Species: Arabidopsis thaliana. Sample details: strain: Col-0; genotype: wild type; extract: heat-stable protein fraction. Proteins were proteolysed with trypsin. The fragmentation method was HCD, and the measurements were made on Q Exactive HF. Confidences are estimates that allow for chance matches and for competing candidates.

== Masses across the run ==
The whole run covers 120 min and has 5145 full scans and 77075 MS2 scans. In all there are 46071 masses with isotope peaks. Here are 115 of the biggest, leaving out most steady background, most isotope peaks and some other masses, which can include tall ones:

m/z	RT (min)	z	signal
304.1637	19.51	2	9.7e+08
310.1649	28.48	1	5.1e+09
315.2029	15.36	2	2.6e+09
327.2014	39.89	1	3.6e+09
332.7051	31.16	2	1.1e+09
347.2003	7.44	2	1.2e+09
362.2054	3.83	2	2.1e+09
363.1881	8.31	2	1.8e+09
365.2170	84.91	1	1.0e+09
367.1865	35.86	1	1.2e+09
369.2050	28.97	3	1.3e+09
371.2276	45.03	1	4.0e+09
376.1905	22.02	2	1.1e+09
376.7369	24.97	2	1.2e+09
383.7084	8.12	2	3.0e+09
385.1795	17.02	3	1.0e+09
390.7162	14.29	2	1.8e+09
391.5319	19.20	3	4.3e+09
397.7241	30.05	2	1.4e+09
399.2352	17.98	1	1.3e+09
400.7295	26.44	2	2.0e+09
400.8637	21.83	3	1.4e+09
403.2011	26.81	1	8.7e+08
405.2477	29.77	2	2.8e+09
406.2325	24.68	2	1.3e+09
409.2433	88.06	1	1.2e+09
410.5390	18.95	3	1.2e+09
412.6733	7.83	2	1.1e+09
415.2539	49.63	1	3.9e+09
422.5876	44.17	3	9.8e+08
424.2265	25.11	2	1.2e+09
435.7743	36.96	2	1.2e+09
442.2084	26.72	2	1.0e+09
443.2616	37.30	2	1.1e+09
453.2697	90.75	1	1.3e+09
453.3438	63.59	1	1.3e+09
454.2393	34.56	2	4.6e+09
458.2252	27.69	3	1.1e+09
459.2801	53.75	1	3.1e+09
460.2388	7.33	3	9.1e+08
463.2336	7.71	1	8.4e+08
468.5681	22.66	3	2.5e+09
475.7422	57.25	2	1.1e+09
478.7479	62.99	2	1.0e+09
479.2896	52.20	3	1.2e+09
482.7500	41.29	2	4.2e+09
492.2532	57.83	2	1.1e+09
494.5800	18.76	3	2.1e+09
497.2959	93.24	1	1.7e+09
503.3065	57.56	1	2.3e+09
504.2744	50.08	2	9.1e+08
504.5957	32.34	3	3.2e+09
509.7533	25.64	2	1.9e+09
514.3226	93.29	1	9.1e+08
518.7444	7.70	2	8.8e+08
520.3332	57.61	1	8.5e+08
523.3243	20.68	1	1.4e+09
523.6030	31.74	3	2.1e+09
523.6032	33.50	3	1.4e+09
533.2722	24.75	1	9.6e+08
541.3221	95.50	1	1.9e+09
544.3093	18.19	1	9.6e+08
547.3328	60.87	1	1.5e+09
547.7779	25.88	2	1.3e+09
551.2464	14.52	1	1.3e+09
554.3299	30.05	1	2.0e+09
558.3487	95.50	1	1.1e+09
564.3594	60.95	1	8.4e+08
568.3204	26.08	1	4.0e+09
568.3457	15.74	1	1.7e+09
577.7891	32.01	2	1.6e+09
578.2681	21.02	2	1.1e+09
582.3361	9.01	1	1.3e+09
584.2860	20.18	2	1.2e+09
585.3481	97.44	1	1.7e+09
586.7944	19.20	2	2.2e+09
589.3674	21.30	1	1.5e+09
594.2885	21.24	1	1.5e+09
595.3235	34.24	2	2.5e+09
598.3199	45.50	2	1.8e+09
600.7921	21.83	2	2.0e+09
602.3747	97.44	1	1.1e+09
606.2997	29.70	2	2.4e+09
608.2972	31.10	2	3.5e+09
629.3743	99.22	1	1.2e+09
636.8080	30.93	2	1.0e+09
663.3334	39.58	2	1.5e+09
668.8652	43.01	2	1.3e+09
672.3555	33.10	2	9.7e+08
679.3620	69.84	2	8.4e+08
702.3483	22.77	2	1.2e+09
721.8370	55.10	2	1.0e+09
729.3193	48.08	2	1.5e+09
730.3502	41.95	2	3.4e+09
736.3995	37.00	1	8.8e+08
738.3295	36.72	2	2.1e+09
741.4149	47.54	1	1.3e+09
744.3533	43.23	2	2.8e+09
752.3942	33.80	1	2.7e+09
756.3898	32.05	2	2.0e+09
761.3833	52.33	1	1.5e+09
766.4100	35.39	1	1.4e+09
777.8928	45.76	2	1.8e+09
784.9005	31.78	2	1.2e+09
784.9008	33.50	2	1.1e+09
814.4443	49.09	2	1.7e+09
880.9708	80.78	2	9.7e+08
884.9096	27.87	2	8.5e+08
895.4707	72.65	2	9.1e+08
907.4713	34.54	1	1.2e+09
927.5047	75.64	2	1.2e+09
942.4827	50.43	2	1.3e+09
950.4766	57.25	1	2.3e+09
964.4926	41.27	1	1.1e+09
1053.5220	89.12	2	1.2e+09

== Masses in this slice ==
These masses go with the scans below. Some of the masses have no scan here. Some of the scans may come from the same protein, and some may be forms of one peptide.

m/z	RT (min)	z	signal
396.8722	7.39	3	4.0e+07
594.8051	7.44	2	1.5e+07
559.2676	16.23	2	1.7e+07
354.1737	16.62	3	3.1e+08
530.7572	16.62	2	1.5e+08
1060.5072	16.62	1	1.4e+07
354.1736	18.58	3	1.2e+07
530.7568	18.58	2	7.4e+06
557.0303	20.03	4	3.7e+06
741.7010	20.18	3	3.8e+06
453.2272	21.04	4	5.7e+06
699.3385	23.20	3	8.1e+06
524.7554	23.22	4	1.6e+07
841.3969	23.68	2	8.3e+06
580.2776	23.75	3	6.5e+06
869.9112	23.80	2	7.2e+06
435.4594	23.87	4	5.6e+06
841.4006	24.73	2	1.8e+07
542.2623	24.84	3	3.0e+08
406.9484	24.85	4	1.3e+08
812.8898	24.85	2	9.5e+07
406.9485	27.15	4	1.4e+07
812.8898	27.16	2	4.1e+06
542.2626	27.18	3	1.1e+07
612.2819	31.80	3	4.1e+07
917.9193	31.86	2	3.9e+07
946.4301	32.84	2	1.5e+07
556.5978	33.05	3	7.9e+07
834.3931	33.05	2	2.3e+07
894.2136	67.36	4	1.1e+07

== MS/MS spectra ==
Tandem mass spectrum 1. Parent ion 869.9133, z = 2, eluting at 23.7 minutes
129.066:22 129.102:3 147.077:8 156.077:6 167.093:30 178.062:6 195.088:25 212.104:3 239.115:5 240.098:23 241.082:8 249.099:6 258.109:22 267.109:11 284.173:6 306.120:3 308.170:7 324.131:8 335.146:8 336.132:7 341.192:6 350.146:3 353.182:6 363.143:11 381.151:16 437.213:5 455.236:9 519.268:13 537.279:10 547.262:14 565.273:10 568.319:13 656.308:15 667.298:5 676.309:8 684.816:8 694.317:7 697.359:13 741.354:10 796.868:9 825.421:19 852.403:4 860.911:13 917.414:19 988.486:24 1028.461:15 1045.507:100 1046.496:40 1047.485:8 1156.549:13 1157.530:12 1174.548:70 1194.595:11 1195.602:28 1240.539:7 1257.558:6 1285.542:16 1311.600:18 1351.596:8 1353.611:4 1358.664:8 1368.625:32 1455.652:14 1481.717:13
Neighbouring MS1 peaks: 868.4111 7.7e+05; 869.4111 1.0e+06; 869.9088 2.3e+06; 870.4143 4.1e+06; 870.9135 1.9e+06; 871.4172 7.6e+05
Annotated peaks:
int(GH-28)	167.093
int(GH)	195.088
int(HE-28)	239.115
b2-18	240.098
b2-17	241.082
int(HE-18)	249.099
b2	258.109
int(HE)	267.109
int(GHE-18)	306.120
int(LGH)	308.170
int(GHE)	324.131
b3-18	353.182
int(GHEG)	381.151
int(LGHE)	437.213
y5	455.236
a5	537.279
b5-18	547.262
b5	565.273
y6	568.319
y12^2	656.308
b6-18	676.309
y13^2	684.816
b6	694.317
y7	697.359
y14^2	741.354
y15-17^2	796.868
y8	825.421
prec-18^2	860.911
y9	988.486
y10	1045.507
y11-17	1157.530
y11	1174.548
y12	1311.600
y13-17	1351.596
y13	1368.625
y14	1481.717
Candidate: EQLGHEGYQEIGHKGG
Assignment confidence: secure
From: Em-like protein GEA1 (EM1, Q07187)

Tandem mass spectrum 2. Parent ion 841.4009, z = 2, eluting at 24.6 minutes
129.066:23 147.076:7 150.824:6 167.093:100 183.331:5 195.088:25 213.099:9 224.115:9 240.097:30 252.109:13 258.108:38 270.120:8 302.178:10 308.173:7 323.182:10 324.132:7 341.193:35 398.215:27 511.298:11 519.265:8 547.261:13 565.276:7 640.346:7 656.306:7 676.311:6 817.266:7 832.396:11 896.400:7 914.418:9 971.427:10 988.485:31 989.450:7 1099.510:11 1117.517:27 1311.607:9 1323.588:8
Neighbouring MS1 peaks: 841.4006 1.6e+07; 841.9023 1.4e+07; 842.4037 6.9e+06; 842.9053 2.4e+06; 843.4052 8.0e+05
Compared with scan 1, this peptide measures about 57.02 Da lighter. Shared peaks include that scan's b2 and b5. Moved by the same mass: scan 1's y5 to 398.215 (y3 here), y6 to 511.298 (y4 here), y7 to 640.346 (y5 here), y10 to 988.485 (y8 here), y11 to 1117.517 (y9 here).
Annotated peaks:
int(GH-28)	167.093
int(GH)	195.088
int(GH(cam)-28)	224.115
b2-18	240.097
int(GH(cam))	252.109
b2	258.108
int(LGH)	308.173
y2-18	323.182
int(GHE)	324.132
y2	341.193
y3	398.215
y4	511.298
b5-18	547.261
b5	565.276
y5	640.346
y11^2	656.306
b6-18	676.311
prec-18^2	832.396
y8	988.485
y9-18	1099.510
y9	1117.517
y11	1311.607
b12-18	1323.588
Candidate: EQLGHEGYQEIGH(cam)K
Assignment confidence: favoured
From: Em-like protein GEA1 (EM1, Q07187), if the peptide is right

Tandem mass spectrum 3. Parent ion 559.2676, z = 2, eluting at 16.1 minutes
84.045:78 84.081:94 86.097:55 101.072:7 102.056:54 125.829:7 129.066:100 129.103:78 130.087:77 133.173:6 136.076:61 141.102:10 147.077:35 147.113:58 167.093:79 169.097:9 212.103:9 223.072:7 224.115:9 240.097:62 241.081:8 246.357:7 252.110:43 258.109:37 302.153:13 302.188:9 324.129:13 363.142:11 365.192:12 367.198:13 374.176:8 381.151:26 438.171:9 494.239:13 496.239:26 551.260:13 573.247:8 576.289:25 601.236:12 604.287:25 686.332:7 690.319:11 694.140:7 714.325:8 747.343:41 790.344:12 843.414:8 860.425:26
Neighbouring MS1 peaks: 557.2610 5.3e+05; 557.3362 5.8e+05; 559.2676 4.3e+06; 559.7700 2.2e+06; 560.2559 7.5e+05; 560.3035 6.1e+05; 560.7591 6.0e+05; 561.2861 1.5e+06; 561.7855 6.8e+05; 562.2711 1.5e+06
Annotated peaks:
imm(E-18)	84.045
imm(K-17)	84.081
imm(L/I)	86.097
imm(Q)	101.072
a1	102.056
y1-18	129.103
y1-17	130.087
imm(Y)	136.076
y1	147.113
int(GH(cam)-28)	224.115
b2-18	240.097
b2-17	241.081
int(GH(cam))	252.110
b2	258.109
int(H(cam)E)	324.129
int(GH(cam)E-18)	363.142
int(LGH(cam))	365.192
y3	367.198
y6^2	374.176
int(GH(cam)E)	381.151
int(GH(cam)EG)	438.171
int(LGH(cam)E)	494.239
y4	496.239
b5-18	604.287
y5	690.319
y6	747.343
b7-18	790.344
y7	860.425
Candidate: EQLGH(cam)EGYK
Assignment confidence: favoured
From: Em-like protein GEA1 (EM1, Q07187), if the peptide is right

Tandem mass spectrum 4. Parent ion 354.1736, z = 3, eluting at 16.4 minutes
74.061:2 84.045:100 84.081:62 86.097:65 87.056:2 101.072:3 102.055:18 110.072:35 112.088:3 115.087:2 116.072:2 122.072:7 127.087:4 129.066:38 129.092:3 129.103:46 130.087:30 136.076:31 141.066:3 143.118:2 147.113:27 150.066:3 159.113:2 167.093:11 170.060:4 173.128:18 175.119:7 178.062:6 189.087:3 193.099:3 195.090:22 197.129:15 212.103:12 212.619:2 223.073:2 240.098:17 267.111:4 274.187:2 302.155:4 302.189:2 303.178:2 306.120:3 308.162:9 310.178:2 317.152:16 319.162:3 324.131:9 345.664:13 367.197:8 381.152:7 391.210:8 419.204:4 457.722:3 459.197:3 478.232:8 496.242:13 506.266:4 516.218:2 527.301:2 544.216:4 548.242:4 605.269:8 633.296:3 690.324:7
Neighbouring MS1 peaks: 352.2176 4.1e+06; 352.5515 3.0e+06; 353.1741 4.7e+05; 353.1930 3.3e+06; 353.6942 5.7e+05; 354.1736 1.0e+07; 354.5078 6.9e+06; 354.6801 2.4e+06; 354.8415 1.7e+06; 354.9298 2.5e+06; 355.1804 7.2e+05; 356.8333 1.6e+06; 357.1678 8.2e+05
Annotated peaks:
y1^2	74.061
imm(E-18)	84.045
imm(K-17)	84.081
imm(L/I)	86.097
imm(Q)	101.072
a1	102.055
imm(H)	110.072
y1-18	129.103
y1-17	130.087
imm(Y)	136.076
y1	147.113
b2-18	240.098
int(GHE-18)	306.120
y2	310.178
y5^2	317.152
int(GHE)	324.131
y6^2	345.664
y3	367.197
int(GHEG)	381.152
y8-17^2	457.722
y4-18	478.232
y4	496.242
b5-17	548.242
y5	633.296
y6	690.324
Candidate: EQLGHEGYK
Assignment confidence: secure
From: Em-like protein GEA1 (EM1, Q07187)

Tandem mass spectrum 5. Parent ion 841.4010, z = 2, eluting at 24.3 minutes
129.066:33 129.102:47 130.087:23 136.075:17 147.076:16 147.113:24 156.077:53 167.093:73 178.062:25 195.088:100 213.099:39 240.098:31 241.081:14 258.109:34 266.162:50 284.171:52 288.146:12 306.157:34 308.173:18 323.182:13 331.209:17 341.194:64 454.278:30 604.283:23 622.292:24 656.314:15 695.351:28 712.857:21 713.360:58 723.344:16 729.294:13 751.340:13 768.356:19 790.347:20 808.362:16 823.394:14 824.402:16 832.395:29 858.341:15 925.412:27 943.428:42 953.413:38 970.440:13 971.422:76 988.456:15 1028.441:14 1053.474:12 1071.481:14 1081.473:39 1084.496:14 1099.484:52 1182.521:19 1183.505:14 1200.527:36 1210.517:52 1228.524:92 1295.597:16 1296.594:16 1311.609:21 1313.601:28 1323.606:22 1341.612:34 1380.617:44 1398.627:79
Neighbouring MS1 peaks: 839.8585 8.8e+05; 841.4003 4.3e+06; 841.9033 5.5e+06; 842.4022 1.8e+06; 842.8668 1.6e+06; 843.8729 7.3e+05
Relative to scan 1, this peptide measures about 57.02 Da lighter. Recurring here: scan 1's b2. Moved by the same mass, divided by the ion's charge: that scan's y13 to 1311.609 (y11 here), y13^2 to 656.314 (y11^2 here), y14^2 to 712.857 (y12^2 here).
Annotated peaks:
y1-18	129.102
y1-17	130.087
imm(Y)	136.075
y1	147.113
int(GH-28)	167.093
int(GH)	195.088
b2-18	240.098
b2-17	241.081
b2	258.109
y2-18	266.162
y2	284.171
int(IGH)	308.173
y3-18	323.182
y3	341.194
y4	454.278
b5-18	604.283
b5	622.292
y11^2	656.314
y12^2	712.857
a6	723.344
b6	751.340
b13^2	768.356
b7-18	790.347
b7	808.362
prec-18^2	832.395
a8	943.428
b8-18	953.413
b8	971.422
a9	1071.481
b9-18	1081.473
b9	1099.484
a10	1200.527
b10-18	1210.517
b10	1228.524
y11	1311.609
b11-18	1323.606
b11	1341.612
b12-18	1380.617
b12	1398.627
Candidate: EQLGH(cam)EGYQEIGHK
Assignment confidence: favoured
From: Em-like protein GEA1 (EM1, Q07187), if the peptide is right

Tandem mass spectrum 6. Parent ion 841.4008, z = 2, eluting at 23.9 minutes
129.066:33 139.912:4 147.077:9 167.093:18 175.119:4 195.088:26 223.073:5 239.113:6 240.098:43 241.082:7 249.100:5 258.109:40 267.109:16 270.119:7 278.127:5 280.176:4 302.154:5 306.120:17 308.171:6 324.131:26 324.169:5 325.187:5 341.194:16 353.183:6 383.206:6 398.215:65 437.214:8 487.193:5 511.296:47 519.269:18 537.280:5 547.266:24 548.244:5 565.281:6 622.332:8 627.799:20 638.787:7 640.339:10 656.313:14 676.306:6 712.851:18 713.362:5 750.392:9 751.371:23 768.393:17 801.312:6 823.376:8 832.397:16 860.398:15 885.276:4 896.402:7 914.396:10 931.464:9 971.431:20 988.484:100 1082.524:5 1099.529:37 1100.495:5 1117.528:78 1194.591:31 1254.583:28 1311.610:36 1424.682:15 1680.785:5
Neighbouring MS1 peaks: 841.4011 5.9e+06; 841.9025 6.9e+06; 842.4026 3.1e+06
Against scan 1, the neutral mass is about 57.03 Da lighter. The peaks in common include scan 1's b2 and b5. Moved by the same mass: that scan's y5 to 398.215 (y3 here), y6 to 511.296 (y4 here), y7 to 640.339 (y5 here), y8 to 768.393 (y6 here), y9 to 931.464 (y7 here).
Annotated peaks:
int(GH-28)	167.093
int(GH)	195.088
int(HE-28)	239.113
b2-18	240.098
b2-17	241.082
int(HE-18)	249.100
b2	258.109
int(HE)	267.109
int(GHE-18)	306.120
int(LGH)	308.171
int(GHE)	324.131
y2-17	324.169
y2	341.194
b3-18	353.183
y3	398.215
int(LGHE)	437.214
int(HEGY)	487.193
y4	511.296
a5	537.280
b5-18	547.266
b5-17	548.244
b5	565.281
y5-18	622.332
y10^2	627.799
y5	640.339
y11^2	656.313
b6-18	676.306
y12^2	712.851
y6-18	750.392
y6-17	751.371
y6	768.393
prec-18^2	832.397
b8-18	896.402
b8	914.396
y7	931.464
y8	988.484
y9-18	1099.529
y9-17	1100.495
y9	1117.528
y10	1254.583
y11	1311.610
y12	1424.682
Candidate: EQLGHEGYQEIGH(cam)K
Assignment confidence: favoured
From: Em-like protein GEA1 (EM1, Q07187), if the peptide is right

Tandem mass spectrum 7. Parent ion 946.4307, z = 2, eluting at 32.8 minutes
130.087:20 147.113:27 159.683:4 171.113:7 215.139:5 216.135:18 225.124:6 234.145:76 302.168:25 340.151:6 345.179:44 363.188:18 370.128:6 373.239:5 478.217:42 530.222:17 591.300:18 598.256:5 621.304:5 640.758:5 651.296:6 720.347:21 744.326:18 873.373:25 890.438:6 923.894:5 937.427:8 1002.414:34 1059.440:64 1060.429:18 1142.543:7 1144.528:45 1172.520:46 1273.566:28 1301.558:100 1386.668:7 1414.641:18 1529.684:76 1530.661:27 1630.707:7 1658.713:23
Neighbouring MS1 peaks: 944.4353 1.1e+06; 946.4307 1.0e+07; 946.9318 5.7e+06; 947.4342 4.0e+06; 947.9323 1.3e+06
Annotated peaks:
y1-17	130.087
y1	147.113
int(GI)	171.113
y2-18	216.135
y2	234.145
y3-18	345.179
y3	363.188
y4	478.217
b10^2	530.222
y5	591.300
b6-17	598.256
b12^2	651.296
y6	720.347
b7	744.326
b8	873.373
y8	890.438
prec-18^2	937.427
b9	1002.414
b10	1059.440
a11	1144.528
b11	1172.520
a12	1273.566
b12	1301.558
b13	1414.641
b14	1529.684
b15	1658.713
Candidate: (cam)-SGGERAEEEGIEIDESK
Assignment confidence: outside chance
Competing matches: SGGE(cam)RAEEEGIEIDESK - outside chance; SGGERAE(cam)EEGIEIDESK - outside chance
The doubt is over which residue is modified.
From: Em-like protein GEA1 (EM1, Q07187), if the peptide is right

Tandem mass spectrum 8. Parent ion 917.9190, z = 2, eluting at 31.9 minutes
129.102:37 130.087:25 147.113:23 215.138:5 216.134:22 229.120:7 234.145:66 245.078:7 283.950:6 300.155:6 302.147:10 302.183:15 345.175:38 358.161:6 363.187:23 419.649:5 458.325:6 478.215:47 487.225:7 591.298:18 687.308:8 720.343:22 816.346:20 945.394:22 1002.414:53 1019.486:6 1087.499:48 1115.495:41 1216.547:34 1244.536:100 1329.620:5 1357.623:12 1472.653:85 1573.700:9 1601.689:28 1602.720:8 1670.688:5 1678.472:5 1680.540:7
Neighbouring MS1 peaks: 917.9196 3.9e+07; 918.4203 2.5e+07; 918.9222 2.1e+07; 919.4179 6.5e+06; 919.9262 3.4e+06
Annotated peaks:
y1-18	129.102
y1-17	130.087
y1	147.113
y2-18	216.134
int(ID)	229.120
y2	234.145
int(DE)	245.078
int(EGI)	300.155
y3-18	345.175
int(EID)	358.161
y3	363.187
y4	478.215
b5	487.225
y5	591.298
b7	687.308
y6	720.343
b8	816.346
b9	945.394
b10	1002.414
y9	1019.486
a11	1087.499
b11	1115.495
a12	1216.547
b12	1244.536
a13	1329.620
b13	1357.623
b14	1472.653
a15	1573.700
b15	1601.689
Candidate: SGGERAEEEGIEIDESK
Assignment confidence: secure
From: Em-like protein GEA1 (EM1, Q07187)

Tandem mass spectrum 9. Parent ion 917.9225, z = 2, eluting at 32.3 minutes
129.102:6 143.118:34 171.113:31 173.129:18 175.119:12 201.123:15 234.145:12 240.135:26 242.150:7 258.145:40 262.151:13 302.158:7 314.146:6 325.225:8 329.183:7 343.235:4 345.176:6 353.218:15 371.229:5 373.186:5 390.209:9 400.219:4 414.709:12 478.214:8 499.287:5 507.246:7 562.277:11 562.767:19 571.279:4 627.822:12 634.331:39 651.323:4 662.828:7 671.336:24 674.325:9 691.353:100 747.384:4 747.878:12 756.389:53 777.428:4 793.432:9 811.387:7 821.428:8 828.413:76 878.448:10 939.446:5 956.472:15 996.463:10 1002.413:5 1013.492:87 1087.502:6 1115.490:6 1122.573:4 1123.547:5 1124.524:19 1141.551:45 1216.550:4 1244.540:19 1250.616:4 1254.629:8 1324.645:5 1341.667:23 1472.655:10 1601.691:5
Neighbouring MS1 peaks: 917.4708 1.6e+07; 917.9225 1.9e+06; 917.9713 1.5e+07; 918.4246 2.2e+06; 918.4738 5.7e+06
The same precursor as scan 8 and at about the same time. Shared peaks include that scan's b10, b11, b12, b14, b15, y2 and y4.
Annotated peaks:
y1-18	129.102
y2	234.145
y3-18	345.176
y4	478.214
b10	1002.413
a11	1087.502
b11	1115.490
a12	1216.550
b12	1244.540
b14	1472.655
b15	1601.691
Candidate: SGGERAEEEGIEIDESK
Assignment confidence: probable
From: Em-like protein GEA1 (EM1, Q07187)

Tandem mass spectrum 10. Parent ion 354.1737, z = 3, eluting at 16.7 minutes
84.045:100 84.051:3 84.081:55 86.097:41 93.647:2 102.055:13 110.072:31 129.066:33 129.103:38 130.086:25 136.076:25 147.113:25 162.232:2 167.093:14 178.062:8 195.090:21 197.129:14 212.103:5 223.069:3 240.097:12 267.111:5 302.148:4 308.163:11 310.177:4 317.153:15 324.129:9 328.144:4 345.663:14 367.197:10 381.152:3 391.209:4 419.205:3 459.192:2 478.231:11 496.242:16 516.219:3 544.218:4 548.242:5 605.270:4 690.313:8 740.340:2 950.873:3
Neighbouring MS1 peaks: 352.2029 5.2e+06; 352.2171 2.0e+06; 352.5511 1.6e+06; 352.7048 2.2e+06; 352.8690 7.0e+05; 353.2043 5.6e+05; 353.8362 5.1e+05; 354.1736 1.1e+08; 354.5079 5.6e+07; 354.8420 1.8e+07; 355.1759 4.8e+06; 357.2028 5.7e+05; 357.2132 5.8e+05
Same precursor as scan 4 and at about the same time. Recurring here: scan 4's y1, y2, y3, y4, y5^2, y6 and y6^2.
Annotated peaks:
imm(E-18)	84.045
imm(K-17)	84.081
imm(L/I)	86.097
a1	102.055
imm(H)	110.072
y1-18	129.103
y1-17	130.086
imm(Y)	136.076
y1	147.113
int(GH-28)	167.093
int(GH)	195.090
b2-18	240.097
int(HE)	267.111
y2	310.177
y5^2	317.153
int(GHE)	324.129
y6^2	345.663
y3	367.197
int(GHEG)	381.152
y4-18	478.231
y4	496.242
b5-17	548.242
y6	690.313
Candidate: EQLGHEGYK
Assignment confidence: secure
From: Em-like protein GEA1 (EM1, Q07187)

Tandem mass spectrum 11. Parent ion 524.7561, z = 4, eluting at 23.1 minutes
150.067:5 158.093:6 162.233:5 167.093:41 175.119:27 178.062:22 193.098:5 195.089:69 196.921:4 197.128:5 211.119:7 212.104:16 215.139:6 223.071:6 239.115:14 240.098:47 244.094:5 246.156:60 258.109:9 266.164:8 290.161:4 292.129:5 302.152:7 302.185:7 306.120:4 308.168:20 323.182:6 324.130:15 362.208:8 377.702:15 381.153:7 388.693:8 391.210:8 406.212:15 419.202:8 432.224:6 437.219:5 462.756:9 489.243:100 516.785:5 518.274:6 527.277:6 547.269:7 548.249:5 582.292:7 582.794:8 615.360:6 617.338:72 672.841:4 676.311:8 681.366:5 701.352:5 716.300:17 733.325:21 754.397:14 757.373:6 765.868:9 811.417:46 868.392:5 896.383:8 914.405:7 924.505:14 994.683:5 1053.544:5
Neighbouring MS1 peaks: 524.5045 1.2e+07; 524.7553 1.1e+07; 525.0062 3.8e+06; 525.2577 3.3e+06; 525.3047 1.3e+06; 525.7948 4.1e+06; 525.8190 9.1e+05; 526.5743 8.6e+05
Annotated peaks:
y1-17	158.093
int(GH-28)	167.093
y1	175.119
int(GH)	195.089
b2-18	240.098
int(GGE)	244.094
y2	246.156
b2	258.109
int(HK)	266.164
int(YQ)	292.129
int(GHE-18)	306.120
int(GHK)	323.182
int(GHE)	324.130
y7^2	377.702
int(GHEG)	381.153
y8^2	406.212
y4	432.224
y9^2	462.756
y5	489.243
y10-18^2	518.274
y10^2	527.277
b5-18	547.269
b5-17	548.249
y11-17^2	582.794
y6	617.338
y12^2	672.841
b6-18	676.311
y13^2	701.352
b7-18	733.325
y7	754.397
y14^2	765.868
y8	811.417
b8-18	896.383
b8	914.405
y9	924.505
y10	1053.544
Candidate: EQLGHEGYQEIGHKGGEAR via the M+1 peak
Assignment confidence: secure
From: Em-like protein GEA1 (EM1, Q07187)

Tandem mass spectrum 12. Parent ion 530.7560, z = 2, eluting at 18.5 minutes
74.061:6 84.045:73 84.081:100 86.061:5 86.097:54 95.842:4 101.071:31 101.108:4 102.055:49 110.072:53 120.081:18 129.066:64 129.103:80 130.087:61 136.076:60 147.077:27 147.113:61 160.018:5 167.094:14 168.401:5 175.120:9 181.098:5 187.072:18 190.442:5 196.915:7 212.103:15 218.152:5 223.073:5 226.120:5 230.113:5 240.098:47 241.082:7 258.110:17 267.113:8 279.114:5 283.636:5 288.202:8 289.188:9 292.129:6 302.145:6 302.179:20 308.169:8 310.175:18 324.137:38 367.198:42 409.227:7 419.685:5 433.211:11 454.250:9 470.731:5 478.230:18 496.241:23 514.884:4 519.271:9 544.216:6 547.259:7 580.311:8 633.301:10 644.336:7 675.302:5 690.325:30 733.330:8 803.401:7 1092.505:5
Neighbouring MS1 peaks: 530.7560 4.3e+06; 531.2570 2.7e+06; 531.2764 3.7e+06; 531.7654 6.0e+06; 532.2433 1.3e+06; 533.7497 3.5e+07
Same neutral mass as scan 4, at another charge, but 2 min later. Recurring here: that scan's y1, y2, y3, y4, y5 and y6.
Annotated peaks:
imm(E-18)	84.045
imm(K-17)	84.081
imm(L/I)	86.097
imm(Q)	101.071
imm(K)	101.108
a1	102.055
imm(H)	110.072
y1-18	129.103
y1-17	130.087
imm(Y)	136.076
y1	147.113
int(EG)	187.072
a2	230.113
b2-18	240.098
b2-17	241.082
b2	258.110
y2	310.175
y3	367.198
y4-18	478.230
y4	496.241
b5-18	547.259
y5	633.301
y6	690.325
b7-18	733.330
y7	803.401
Candidate: EQLGHEGYK
Assignment confidence: secure
From: Em-like protein GEA1 (EM1, Q07187)

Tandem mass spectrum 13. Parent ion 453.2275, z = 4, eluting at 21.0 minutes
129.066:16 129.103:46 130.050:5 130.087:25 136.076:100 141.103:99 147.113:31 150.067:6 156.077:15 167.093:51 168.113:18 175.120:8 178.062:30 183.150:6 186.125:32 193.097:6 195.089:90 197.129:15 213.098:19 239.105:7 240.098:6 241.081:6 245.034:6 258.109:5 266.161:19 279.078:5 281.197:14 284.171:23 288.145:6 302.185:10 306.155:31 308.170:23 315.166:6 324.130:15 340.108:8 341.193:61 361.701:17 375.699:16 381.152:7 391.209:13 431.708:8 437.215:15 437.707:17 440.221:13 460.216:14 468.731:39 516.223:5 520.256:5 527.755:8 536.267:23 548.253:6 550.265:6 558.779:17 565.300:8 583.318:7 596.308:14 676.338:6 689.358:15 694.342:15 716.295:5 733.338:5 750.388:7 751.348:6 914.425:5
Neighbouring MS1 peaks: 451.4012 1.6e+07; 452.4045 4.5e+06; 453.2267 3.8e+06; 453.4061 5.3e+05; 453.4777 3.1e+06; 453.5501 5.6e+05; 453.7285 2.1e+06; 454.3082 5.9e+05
Annotated peaks:
y1-18	129.103
y1-17	130.087
imm(Y)	136.076
y1	147.113
b1	186.125
y2-18	266.161
y2	284.171
int(LGH)	308.170
b2	315.166
int(GHE)	324.130
y3	341.193
b6^2	375.699
int(GHEG)	381.152
b7-17^2	431.708
int(LGHE)	437.215
b7^2	440.221
b8-17^2	460.216
b8^2	468.731
b9^2	550.265
y5-18	565.300
y5	583.318
b5-17	596.308
y6-17	694.342
b6	750.388
y8-17	914.425
Candidate: (cam)-KEQLGHEGYQEIGHK
Assignment confidence: favoured
Competing matches: K(cam)EQLGHEGYQEIGHK - outside chance; KE(cam)QLGHEGYQEIGHK - outside chance
The doubt is over which residue is modified.
From: Em-like protein GEA1 (EM1, Q07187)

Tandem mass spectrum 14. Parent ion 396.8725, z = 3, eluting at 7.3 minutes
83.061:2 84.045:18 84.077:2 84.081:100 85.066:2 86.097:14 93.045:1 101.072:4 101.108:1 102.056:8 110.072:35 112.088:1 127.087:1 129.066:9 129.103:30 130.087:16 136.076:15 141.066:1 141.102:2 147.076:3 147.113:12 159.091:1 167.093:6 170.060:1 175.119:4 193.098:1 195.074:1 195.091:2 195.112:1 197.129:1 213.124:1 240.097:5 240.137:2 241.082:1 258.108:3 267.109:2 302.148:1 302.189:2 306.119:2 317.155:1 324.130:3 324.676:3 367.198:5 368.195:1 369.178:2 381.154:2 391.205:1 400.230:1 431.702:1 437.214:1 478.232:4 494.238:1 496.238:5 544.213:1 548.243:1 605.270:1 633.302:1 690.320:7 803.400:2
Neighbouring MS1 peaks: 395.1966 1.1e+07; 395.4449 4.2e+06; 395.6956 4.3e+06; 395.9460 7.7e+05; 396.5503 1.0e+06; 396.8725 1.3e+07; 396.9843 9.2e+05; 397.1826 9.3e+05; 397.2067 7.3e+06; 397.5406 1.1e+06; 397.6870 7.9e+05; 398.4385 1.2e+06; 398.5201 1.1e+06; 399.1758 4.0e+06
Relative to scan 10, this peptide measures about 128.10 Da heavier. The peaks in common include scan 10's y1, y3, y4, y5^2 and y6.
Annotated peaks:
imm(E-18)	84.045
imm(K-17)	84.081
imm(L/I)	86.097
imm(Q)	101.072
a1	101.108
imm(E)	102.056
imm(H)	110.072
y1-18	129.103
y1-17	130.087
imm(Y)	136.076
y2-17^2	147.076
y1	147.113
b2-18	240.137
int(GHE-18)	306.119
y5^2	317.155
int(GHE)	324.130
y3	367.198
b3-18	368.195
b3-17	369.178
int(GHEG)	381.154
b8-17^2	431.702
int(LGHE)	437.214
y4-18	478.232
y4	496.238
y5	633.302
y6	690.320
y7	803.400
Candidate: KEQLGHEGYK
Assignment confidence: secure
From: Em-like protein GEA1 (EM1, Q07187)

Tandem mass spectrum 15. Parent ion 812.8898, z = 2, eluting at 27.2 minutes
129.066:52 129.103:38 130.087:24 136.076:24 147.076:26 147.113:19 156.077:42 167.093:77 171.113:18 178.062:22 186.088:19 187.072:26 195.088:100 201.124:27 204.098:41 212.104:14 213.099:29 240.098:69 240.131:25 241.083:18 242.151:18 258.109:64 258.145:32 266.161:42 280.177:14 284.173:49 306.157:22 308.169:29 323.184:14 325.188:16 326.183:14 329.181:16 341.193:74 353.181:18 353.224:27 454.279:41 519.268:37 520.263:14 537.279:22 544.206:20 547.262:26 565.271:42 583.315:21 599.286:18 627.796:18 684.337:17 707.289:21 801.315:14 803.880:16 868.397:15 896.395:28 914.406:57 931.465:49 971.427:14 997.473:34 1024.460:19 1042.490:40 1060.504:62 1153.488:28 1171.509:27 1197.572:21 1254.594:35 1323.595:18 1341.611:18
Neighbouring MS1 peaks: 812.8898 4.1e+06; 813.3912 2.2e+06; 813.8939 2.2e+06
Relative to scan 1, this peptide measures about 114.05 Da lighter. Recurring here: scan 1's b2 and b5. Shifted by that mass: scan 1's y5 to 341.193 (y3 here), y6 to 454.279 (y4 here), y7 to 583.315 (y5 here), y10 to 931.465 (y8 here), y11 to 1060.504 (y9 here).
Annotated peaks:
y1-18	129.103
y1-17	130.087
imm(Y)	136.076
y1	147.113
int(GH-28)	167.093
int(LG)	171.113
int(EG)	187.072
int(GH)	195.088
b2-18	240.098
b2-17	241.083
int(QL)	242.151
b2	258.109
y2-18	266.161
y2	284.173
y3-18	323.184
y3	341.193
b3-18	353.181
y4	454.279
a5	537.279
b5-18	547.262
b5	565.271
y5	583.315
y10^2	599.286
y11^2	627.796
y12^2	684.337
prec-18^2	803.880
b8-18	896.395
b8	914.406
y8	931.465
b9-18	1024.460
y9-18	1042.490
y9	1060.504
b10-18	1153.488
b10	1171.509
y10	1197.572
y11	1254.594
b12-18	1323.595
b12	1341.611
Candidate: EQLGHEGYQEIGHK
Assignment confidence: secure
From: Em-like protein GEA1 (EM1, Q07187)

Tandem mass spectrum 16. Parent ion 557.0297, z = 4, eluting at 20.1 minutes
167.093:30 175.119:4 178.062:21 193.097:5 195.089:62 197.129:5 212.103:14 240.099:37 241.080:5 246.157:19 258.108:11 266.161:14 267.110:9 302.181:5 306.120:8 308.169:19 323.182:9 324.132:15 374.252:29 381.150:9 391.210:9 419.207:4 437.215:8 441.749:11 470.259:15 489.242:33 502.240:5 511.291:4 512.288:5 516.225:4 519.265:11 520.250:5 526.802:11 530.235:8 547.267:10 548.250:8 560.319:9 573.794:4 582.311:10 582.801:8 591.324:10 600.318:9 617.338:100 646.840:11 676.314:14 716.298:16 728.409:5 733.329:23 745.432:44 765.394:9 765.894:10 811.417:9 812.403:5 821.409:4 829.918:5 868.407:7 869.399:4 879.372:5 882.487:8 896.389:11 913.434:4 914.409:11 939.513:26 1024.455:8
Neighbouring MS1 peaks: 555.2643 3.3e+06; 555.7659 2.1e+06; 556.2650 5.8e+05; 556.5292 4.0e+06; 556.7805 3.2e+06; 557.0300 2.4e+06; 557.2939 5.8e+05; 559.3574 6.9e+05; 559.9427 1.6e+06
Annotated peaks:
int(GH-28)	167.093
int(GH)	195.089
b2-18	240.099
b2-17	241.080
b2	258.108
int(HK)	266.161
int(HE)	267.110
int(GHE-18)	306.120
int(GHK)	323.182
int(GHE)	324.132
y3	374.252
int(GHEG)	381.150
int(LGHE)	437.215
y8^2	441.749
y9^2	470.259
y10^2	526.802
b5-18	547.267
b5-17	548.250
y5	560.319
y11^2	591.324
y6	617.338
y12-17^2	646.840
y7-17	728.409
b7-18	733.329
y7	745.432
y14^2	765.394
y14^2 iso1	765.894
y15-17^2	821.409
y15^2	829.918
y8	882.487
b8-18	896.389
b8	914.409
y9	939.513
b9-18	1024.455
Candidate: EQLGHEGYQEIGHKGGEARK via the M+2 peak
Assignment confidence: secure
From: Em-like protein GEA1 (EM1, Q07187)

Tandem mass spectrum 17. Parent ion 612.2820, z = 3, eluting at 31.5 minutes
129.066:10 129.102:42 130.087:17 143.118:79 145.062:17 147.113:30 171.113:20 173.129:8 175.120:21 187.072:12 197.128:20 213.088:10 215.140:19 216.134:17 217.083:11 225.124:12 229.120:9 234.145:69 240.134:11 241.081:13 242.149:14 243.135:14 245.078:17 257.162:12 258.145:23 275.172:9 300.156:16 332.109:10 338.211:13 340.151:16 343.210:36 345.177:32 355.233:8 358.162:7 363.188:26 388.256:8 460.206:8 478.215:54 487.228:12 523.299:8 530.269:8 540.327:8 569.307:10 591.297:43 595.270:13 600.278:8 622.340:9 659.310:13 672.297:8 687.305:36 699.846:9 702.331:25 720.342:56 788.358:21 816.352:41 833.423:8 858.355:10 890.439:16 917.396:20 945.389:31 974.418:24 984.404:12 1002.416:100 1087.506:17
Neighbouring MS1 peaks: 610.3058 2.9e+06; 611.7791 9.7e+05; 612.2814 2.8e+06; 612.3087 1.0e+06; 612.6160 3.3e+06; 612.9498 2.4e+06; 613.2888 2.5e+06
Same neutral mass as scan 8, in a different charge state and at about the same time. Recurring here: that scan's b9, b10, y1, y2, y3, y4, y5 and y6.
Annotated peaks:
y1-18	129.102
y1-17	130.087
int(GI-28)	143.118
b2	145.062
y1	147.113
int(GI)	171.113
int(GE)	187.072
int(IE-28)	215.140
y2-18	216.134
int(ES)	217.083
int(IE-18)	225.124
int(ID)	229.120
y2	234.145
int(IE)	243.135
int(DE)	245.078
int(EGI)	300.156
int(DES)	332.109
int(EID-18)	340.151
y3-18	345.177
int(EID)	358.162
y3	363.188
y4-18	460.206
y4	478.215
b5	487.228
y5	591.297
a7	659.310
b7	687.305
y6-18	702.331
y6	720.342
a8	788.358
b8	816.352
y7	833.423
y8	890.439
a9	917.396
b9	945.389
a10	974.418
b10-18	984.404
b10	1002.416
Candidate: SGGERAEEEGIEIDESK
Assignment confidence: secure
From: Em-like protein GEA1 (EM1, Q07187)

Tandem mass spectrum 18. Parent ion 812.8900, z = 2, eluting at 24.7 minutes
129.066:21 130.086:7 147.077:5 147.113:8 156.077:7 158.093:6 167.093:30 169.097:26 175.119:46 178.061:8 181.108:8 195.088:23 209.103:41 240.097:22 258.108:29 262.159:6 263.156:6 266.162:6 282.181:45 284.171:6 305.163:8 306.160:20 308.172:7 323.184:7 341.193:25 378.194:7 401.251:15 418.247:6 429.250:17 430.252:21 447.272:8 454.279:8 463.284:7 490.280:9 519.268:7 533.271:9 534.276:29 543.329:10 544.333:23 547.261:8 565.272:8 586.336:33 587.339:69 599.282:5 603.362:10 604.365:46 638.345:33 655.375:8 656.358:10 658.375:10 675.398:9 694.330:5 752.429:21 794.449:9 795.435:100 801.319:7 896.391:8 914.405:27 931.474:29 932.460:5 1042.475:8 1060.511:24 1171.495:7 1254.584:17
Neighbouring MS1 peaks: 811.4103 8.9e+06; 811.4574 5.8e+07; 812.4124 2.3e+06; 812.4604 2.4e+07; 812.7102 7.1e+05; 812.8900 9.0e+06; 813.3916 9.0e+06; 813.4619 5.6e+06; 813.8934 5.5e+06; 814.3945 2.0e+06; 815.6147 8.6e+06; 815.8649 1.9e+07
The same precursor as scan 15, but 2 min earlier. The peaks in common include that scan's y1, y2, y3, y4, y8, y9, y10^2 and y11.
Annotated peaks:
y1-17	130.086
y1	147.113
b2-18	240.097
b2	258.108
y2-18	266.162
y2	284.171
int(LGH)	308.172
y3-18	323.184
y3	341.193
y4	454.279
b5-18	547.261
b5	565.272
y10^2	599.282
b8-18	896.391
b8	914.405
y8	931.474
b9	1042.475
y9	1060.511
b10	1171.495
y11	1254.584
Candidate: EQLGHEGYQEIGHK
Assignment confidence: secure
From: Em-like protein GEA1 (EM1, Q07187)

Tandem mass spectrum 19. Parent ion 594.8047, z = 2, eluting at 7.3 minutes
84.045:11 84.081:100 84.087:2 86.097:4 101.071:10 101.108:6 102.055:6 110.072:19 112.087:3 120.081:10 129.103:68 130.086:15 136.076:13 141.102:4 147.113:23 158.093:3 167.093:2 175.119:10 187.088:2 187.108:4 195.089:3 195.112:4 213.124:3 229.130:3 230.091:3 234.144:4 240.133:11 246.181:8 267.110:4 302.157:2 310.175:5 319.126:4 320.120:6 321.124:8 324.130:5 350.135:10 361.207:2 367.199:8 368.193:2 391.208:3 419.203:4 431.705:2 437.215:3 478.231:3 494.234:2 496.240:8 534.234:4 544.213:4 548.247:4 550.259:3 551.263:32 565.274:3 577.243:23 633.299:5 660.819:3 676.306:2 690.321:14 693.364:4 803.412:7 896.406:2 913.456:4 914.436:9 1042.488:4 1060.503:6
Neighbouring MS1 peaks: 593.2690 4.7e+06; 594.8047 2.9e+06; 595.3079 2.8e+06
Same neutral mass as scan 14, at another charge and at about the same time. The peaks in common include that scan's y1, y3, y4, y5, y6 and y7.
Annotated peaks:
imm(E-18)	84.045
imm(K-17)	84.081
imm(L/I)	86.097
imm(Q)	101.071
a1	101.108
imm(E)	102.055
imm(H)	110.072
y1-18	129.103
y1-17	130.086
imm(Y)	136.076
y1	147.113
b2-18	240.133
y2	310.175
int(GHE)	324.130
int(EGY)	350.135
y3	367.199
b3-18	368.193
b8-17^2	431.705
int(LGHE)	437.215
y4-18	478.231
y4	496.240
y5	633.299
y6	690.321
b6	693.364
y7	803.412
y8-18	913.456
y8-17	914.436
b9	1042.488
y9	1060.503
Candidate: KEQLGHEGYK
Assignment confidence: secure
From: Em-like protein GEA1 (EM1, Q07187)

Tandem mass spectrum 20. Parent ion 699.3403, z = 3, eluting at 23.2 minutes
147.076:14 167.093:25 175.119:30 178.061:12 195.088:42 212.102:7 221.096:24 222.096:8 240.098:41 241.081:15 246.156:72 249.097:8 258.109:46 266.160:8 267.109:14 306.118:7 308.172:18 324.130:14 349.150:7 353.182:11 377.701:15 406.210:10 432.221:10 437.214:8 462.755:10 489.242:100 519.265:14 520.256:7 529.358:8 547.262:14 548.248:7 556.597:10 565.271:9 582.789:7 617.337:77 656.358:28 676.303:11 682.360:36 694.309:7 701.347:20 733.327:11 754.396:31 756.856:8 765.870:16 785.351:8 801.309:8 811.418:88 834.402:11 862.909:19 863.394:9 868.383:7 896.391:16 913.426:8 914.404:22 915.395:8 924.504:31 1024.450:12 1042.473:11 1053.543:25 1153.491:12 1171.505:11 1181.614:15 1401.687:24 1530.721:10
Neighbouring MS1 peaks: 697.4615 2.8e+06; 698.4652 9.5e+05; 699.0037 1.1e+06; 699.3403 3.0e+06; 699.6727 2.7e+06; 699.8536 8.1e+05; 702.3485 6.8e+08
Annotated peaks:
int(GH-28)	167.093
y1	175.119
int(GH)	195.088
b2-18	240.098
b2-17	241.081
y2	246.156
int(HE-18)	249.097
b2	258.109
int(HK)	266.160
int(HE)	267.109
int(GHE-18)	306.118
int(LGH)	308.172
int(GHE)	324.130
int(GYQ)	349.150
b3-18	353.182
y7^2	377.701
y8^2	406.210
y4	432.221
int(LGHE)	437.214
y9^2	462.755
y5	489.242
b5-18	547.262
b5-17	548.248
b5	565.271
y11-17^2	582.789
y6	617.337
b6-18	676.303
b6	694.309
y13^2	701.347
b7-18	733.327
y7	754.396
y14-18^2	756.856
y14^2	765.870
y8	811.418
y15^2	834.402
y16^2	862.909
b8-18	896.391
b8	914.404
y9	924.504
b9-18	1024.450
y10	1053.543
b10-18	1153.491
b10	1171.505
y11	1181.614
y13	1401.687
y14	1530.721
Candidate: EQLGHEGYQEIGHKGGEAR via the M+1 peak
Assignment confidence: secure
From: Em-like protein GEA1 (EM1, Q07187)

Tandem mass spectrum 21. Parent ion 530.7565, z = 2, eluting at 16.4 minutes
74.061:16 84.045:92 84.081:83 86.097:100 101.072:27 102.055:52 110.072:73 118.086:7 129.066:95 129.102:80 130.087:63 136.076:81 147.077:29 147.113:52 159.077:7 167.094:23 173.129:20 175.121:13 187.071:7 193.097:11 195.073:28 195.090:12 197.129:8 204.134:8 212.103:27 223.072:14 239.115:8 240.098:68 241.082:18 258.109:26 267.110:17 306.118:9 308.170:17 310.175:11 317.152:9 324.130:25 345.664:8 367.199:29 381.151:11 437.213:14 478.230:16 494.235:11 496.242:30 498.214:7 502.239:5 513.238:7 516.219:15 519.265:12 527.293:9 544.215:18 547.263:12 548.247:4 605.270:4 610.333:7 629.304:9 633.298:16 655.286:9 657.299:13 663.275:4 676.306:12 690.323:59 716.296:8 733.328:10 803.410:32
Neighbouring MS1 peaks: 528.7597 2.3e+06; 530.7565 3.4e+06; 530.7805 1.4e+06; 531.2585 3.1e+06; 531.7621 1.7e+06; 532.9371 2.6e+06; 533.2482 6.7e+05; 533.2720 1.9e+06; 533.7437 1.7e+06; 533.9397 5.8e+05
Same neutral mass as scan 4, at another charge and at about the same time. Shared peaks include scan 4's y1, y2, y3, y4, y5, y5^2, y6 and y6^2.
Annotated peaks:
imm(E-18)	84.045
imm(K-17)	84.081
imm(L/I)	86.097
imm(Q)	101.072
a1	102.055
imm(H)	110.072
y1-18	129.102
y1-17	130.087
imm(Y)	136.076
y1	147.113
int(EG-28)	159.077
int(GH-28)	167.094
int(EG)	187.071
int(GH)	195.090
int(HE-28)	239.115
b2-18	240.098
b2-17	241.082
b2	258.109
int(HE)	267.110
int(GHE-18)	306.118
int(LGH)	308.170
y2	310.175
y5^2	317.152
int(GHE)	324.130
y6^2	345.664
y3	367.199
int(GHEG)	381.151
int(LGHE)	437.213
y4-18	478.230
y4	496.242
b5-18	547.263
b5-17	548.247
y5	633.298
b6-18	676.306
y6	690.323
b7-18	733.328
y7	803.410
Candidate: EQLGHEGYK
Assignment confidence: secure
From: Em-like protein GEA1 (EM1, Q07187)

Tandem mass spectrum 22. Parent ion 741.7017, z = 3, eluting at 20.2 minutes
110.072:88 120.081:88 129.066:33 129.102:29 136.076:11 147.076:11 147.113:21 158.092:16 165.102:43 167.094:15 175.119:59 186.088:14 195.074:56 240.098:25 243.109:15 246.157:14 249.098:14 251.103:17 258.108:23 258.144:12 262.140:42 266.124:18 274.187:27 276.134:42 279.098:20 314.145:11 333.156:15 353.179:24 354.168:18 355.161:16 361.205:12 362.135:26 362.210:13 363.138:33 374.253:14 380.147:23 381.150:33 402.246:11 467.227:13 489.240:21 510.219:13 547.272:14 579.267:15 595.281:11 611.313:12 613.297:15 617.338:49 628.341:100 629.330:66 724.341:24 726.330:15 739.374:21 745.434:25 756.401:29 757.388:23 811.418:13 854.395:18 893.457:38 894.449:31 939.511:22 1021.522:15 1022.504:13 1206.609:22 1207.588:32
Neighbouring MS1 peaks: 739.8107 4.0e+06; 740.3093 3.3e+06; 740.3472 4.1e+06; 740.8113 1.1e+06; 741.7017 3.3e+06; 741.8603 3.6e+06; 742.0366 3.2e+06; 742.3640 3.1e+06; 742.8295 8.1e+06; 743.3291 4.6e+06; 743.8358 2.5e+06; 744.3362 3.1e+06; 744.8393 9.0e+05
Relative to scan 18, this peptide measures about 598.32 Da heavier. Shared peaks include scan 18's b2 and y1. Moved by the same mass: that scan's y3 to 939.511 (y9 here).
Annotated peaks:
imm(H)	110.072
y1-18	129.102
imm(Y)	136.076
y1	147.113
b2-18	240.098
b2	258.108
b3-18	353.179
b3-17	354.168
y3	374.253
int(GHEG)	381.150
b5-18	547.272
y6	617.338
y7	745.434
y14-18^2	756.401
y9	939.511
Candidate: EQLGHEGYQEIGHKGGEARK
Assignment confidence: probable
From: Em-like protein GEA1 (EM1, Q07187)

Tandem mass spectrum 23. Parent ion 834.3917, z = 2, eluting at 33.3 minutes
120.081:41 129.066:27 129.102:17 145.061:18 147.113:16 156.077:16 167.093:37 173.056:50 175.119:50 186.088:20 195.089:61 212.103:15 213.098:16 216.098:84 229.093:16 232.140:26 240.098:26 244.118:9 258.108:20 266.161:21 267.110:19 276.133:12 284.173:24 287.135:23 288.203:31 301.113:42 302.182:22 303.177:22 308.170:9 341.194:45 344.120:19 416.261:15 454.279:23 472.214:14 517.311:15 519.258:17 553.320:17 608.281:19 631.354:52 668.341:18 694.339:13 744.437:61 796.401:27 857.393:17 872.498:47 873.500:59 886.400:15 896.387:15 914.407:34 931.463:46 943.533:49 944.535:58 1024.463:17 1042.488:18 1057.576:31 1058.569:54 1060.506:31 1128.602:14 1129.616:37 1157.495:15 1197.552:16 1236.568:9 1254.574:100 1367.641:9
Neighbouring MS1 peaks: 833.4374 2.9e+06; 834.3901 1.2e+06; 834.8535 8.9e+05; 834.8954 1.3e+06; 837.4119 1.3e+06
Compared with scan 18, the neutral mass is about 43.00 Da heavier. Shared peaks include scan 18's y1, y2, y3, y4, y8, y9 and y11. Moved by the same mass: scan 18's b2 to 301.113, b5 to 608.281.
Annotated peaks:
y1-18	129.102
a1	145.061
y1	147.113
b1	173.056
y2-18	266.161
y2	284.173
b2	301.113
int(LGH)	308.170
y3	341.194
y4	454.279
b5	608.281
y6-17	694.339
y8	931.463
y9-18	1042.488
y9	1060.506
y10	1197.552
y11-18	1236.568
y11	1254.574
Candidate: (carb)-EQLGHEGYQEIGHK
Assignment confidence: probable
From: Em-like protein GEA1 (EM1, Q07187)

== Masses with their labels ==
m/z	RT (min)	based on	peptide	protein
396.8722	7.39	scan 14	KEQLGHEGYK	EM1
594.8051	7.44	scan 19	KEQLGHEGYK	EM1
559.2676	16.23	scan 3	EQLGH(cam)EGYK (uncertain)	EM1, if the peptide is right
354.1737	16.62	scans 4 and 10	EQLGHEGYK	EM1
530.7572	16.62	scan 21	EQLGHEGYK	EM1
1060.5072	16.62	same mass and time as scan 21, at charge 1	EQLGHEGYK	EM1
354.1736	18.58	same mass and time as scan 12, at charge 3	EQLGHEGYK	EM1
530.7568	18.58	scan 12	EQLGHEGYK	EM1
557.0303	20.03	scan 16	EQLGHEGYQEIGHKGGEARK via the M+2 peak	EM1
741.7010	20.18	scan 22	EQLGHEGYQEIGHKGGEARK	EM1
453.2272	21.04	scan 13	(cam)-KEQLGHEGYQEIGHK (site uncertain)	EM1
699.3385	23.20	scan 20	EQLGHEGYQEIGHKGGEAR via the M+1 peak	EM1
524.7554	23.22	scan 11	EQLGHEGYQEIGHKGGEAR via the M+1 peak	EM1
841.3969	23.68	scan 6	EQLGHEGYQEIGH(cam)K (uncertain)	EM1, if the peptide is right
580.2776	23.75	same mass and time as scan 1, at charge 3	EQLGHEGYQEIGHKGG	EM1
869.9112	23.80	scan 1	EQLGHEGYQEIGHKGG	EM1
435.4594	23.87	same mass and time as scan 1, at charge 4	EQLGHEGYQEIGHKGG	EM1
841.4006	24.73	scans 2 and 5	EQLGHEGYQEIGH(cam)K (uncertain)	EM1, if the peptide is right
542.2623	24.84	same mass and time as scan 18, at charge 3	EQLGHEGYQEIGHK	EM1
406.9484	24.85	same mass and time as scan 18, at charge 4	EQLGHEGYQEIGHK	EM1
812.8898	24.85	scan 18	EQLGHEGYQEIGHK	EM1
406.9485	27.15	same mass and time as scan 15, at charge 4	EQLGHEGYQEIGHK	EM1
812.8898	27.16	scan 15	EQLGHEGYQEIGHK	EM1
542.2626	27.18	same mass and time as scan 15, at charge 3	EQLGHEGYQEIGHK	EM1
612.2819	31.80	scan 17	SGGERAEEEGIEIDESK	EM1
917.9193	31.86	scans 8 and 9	SGGERAEEEGIEIDESK	EM1
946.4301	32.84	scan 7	(cam)-SGGERAEEEGIEIDESK (only a guess)	EM1, if the peptide is right
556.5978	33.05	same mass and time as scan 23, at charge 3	(carb)-EQLGHEGYQEIGHK	EM1
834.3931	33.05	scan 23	(carb)-EQLGHEGYQEIGHK	EM1
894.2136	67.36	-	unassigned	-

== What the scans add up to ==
- Scans 1, 4, 8, 9, 10, 11, 12, 13, 14, 15, 16, 17, 18, 19, 20, 21, 22 and 23: 8 peptides of Em-like protein GEA1 (EM1, Q07187). These scans cover residues 49-69, 109-118 and 132-148 of its 152 residues. Scans 2, 3, 5, 6 and 7 may belong here too.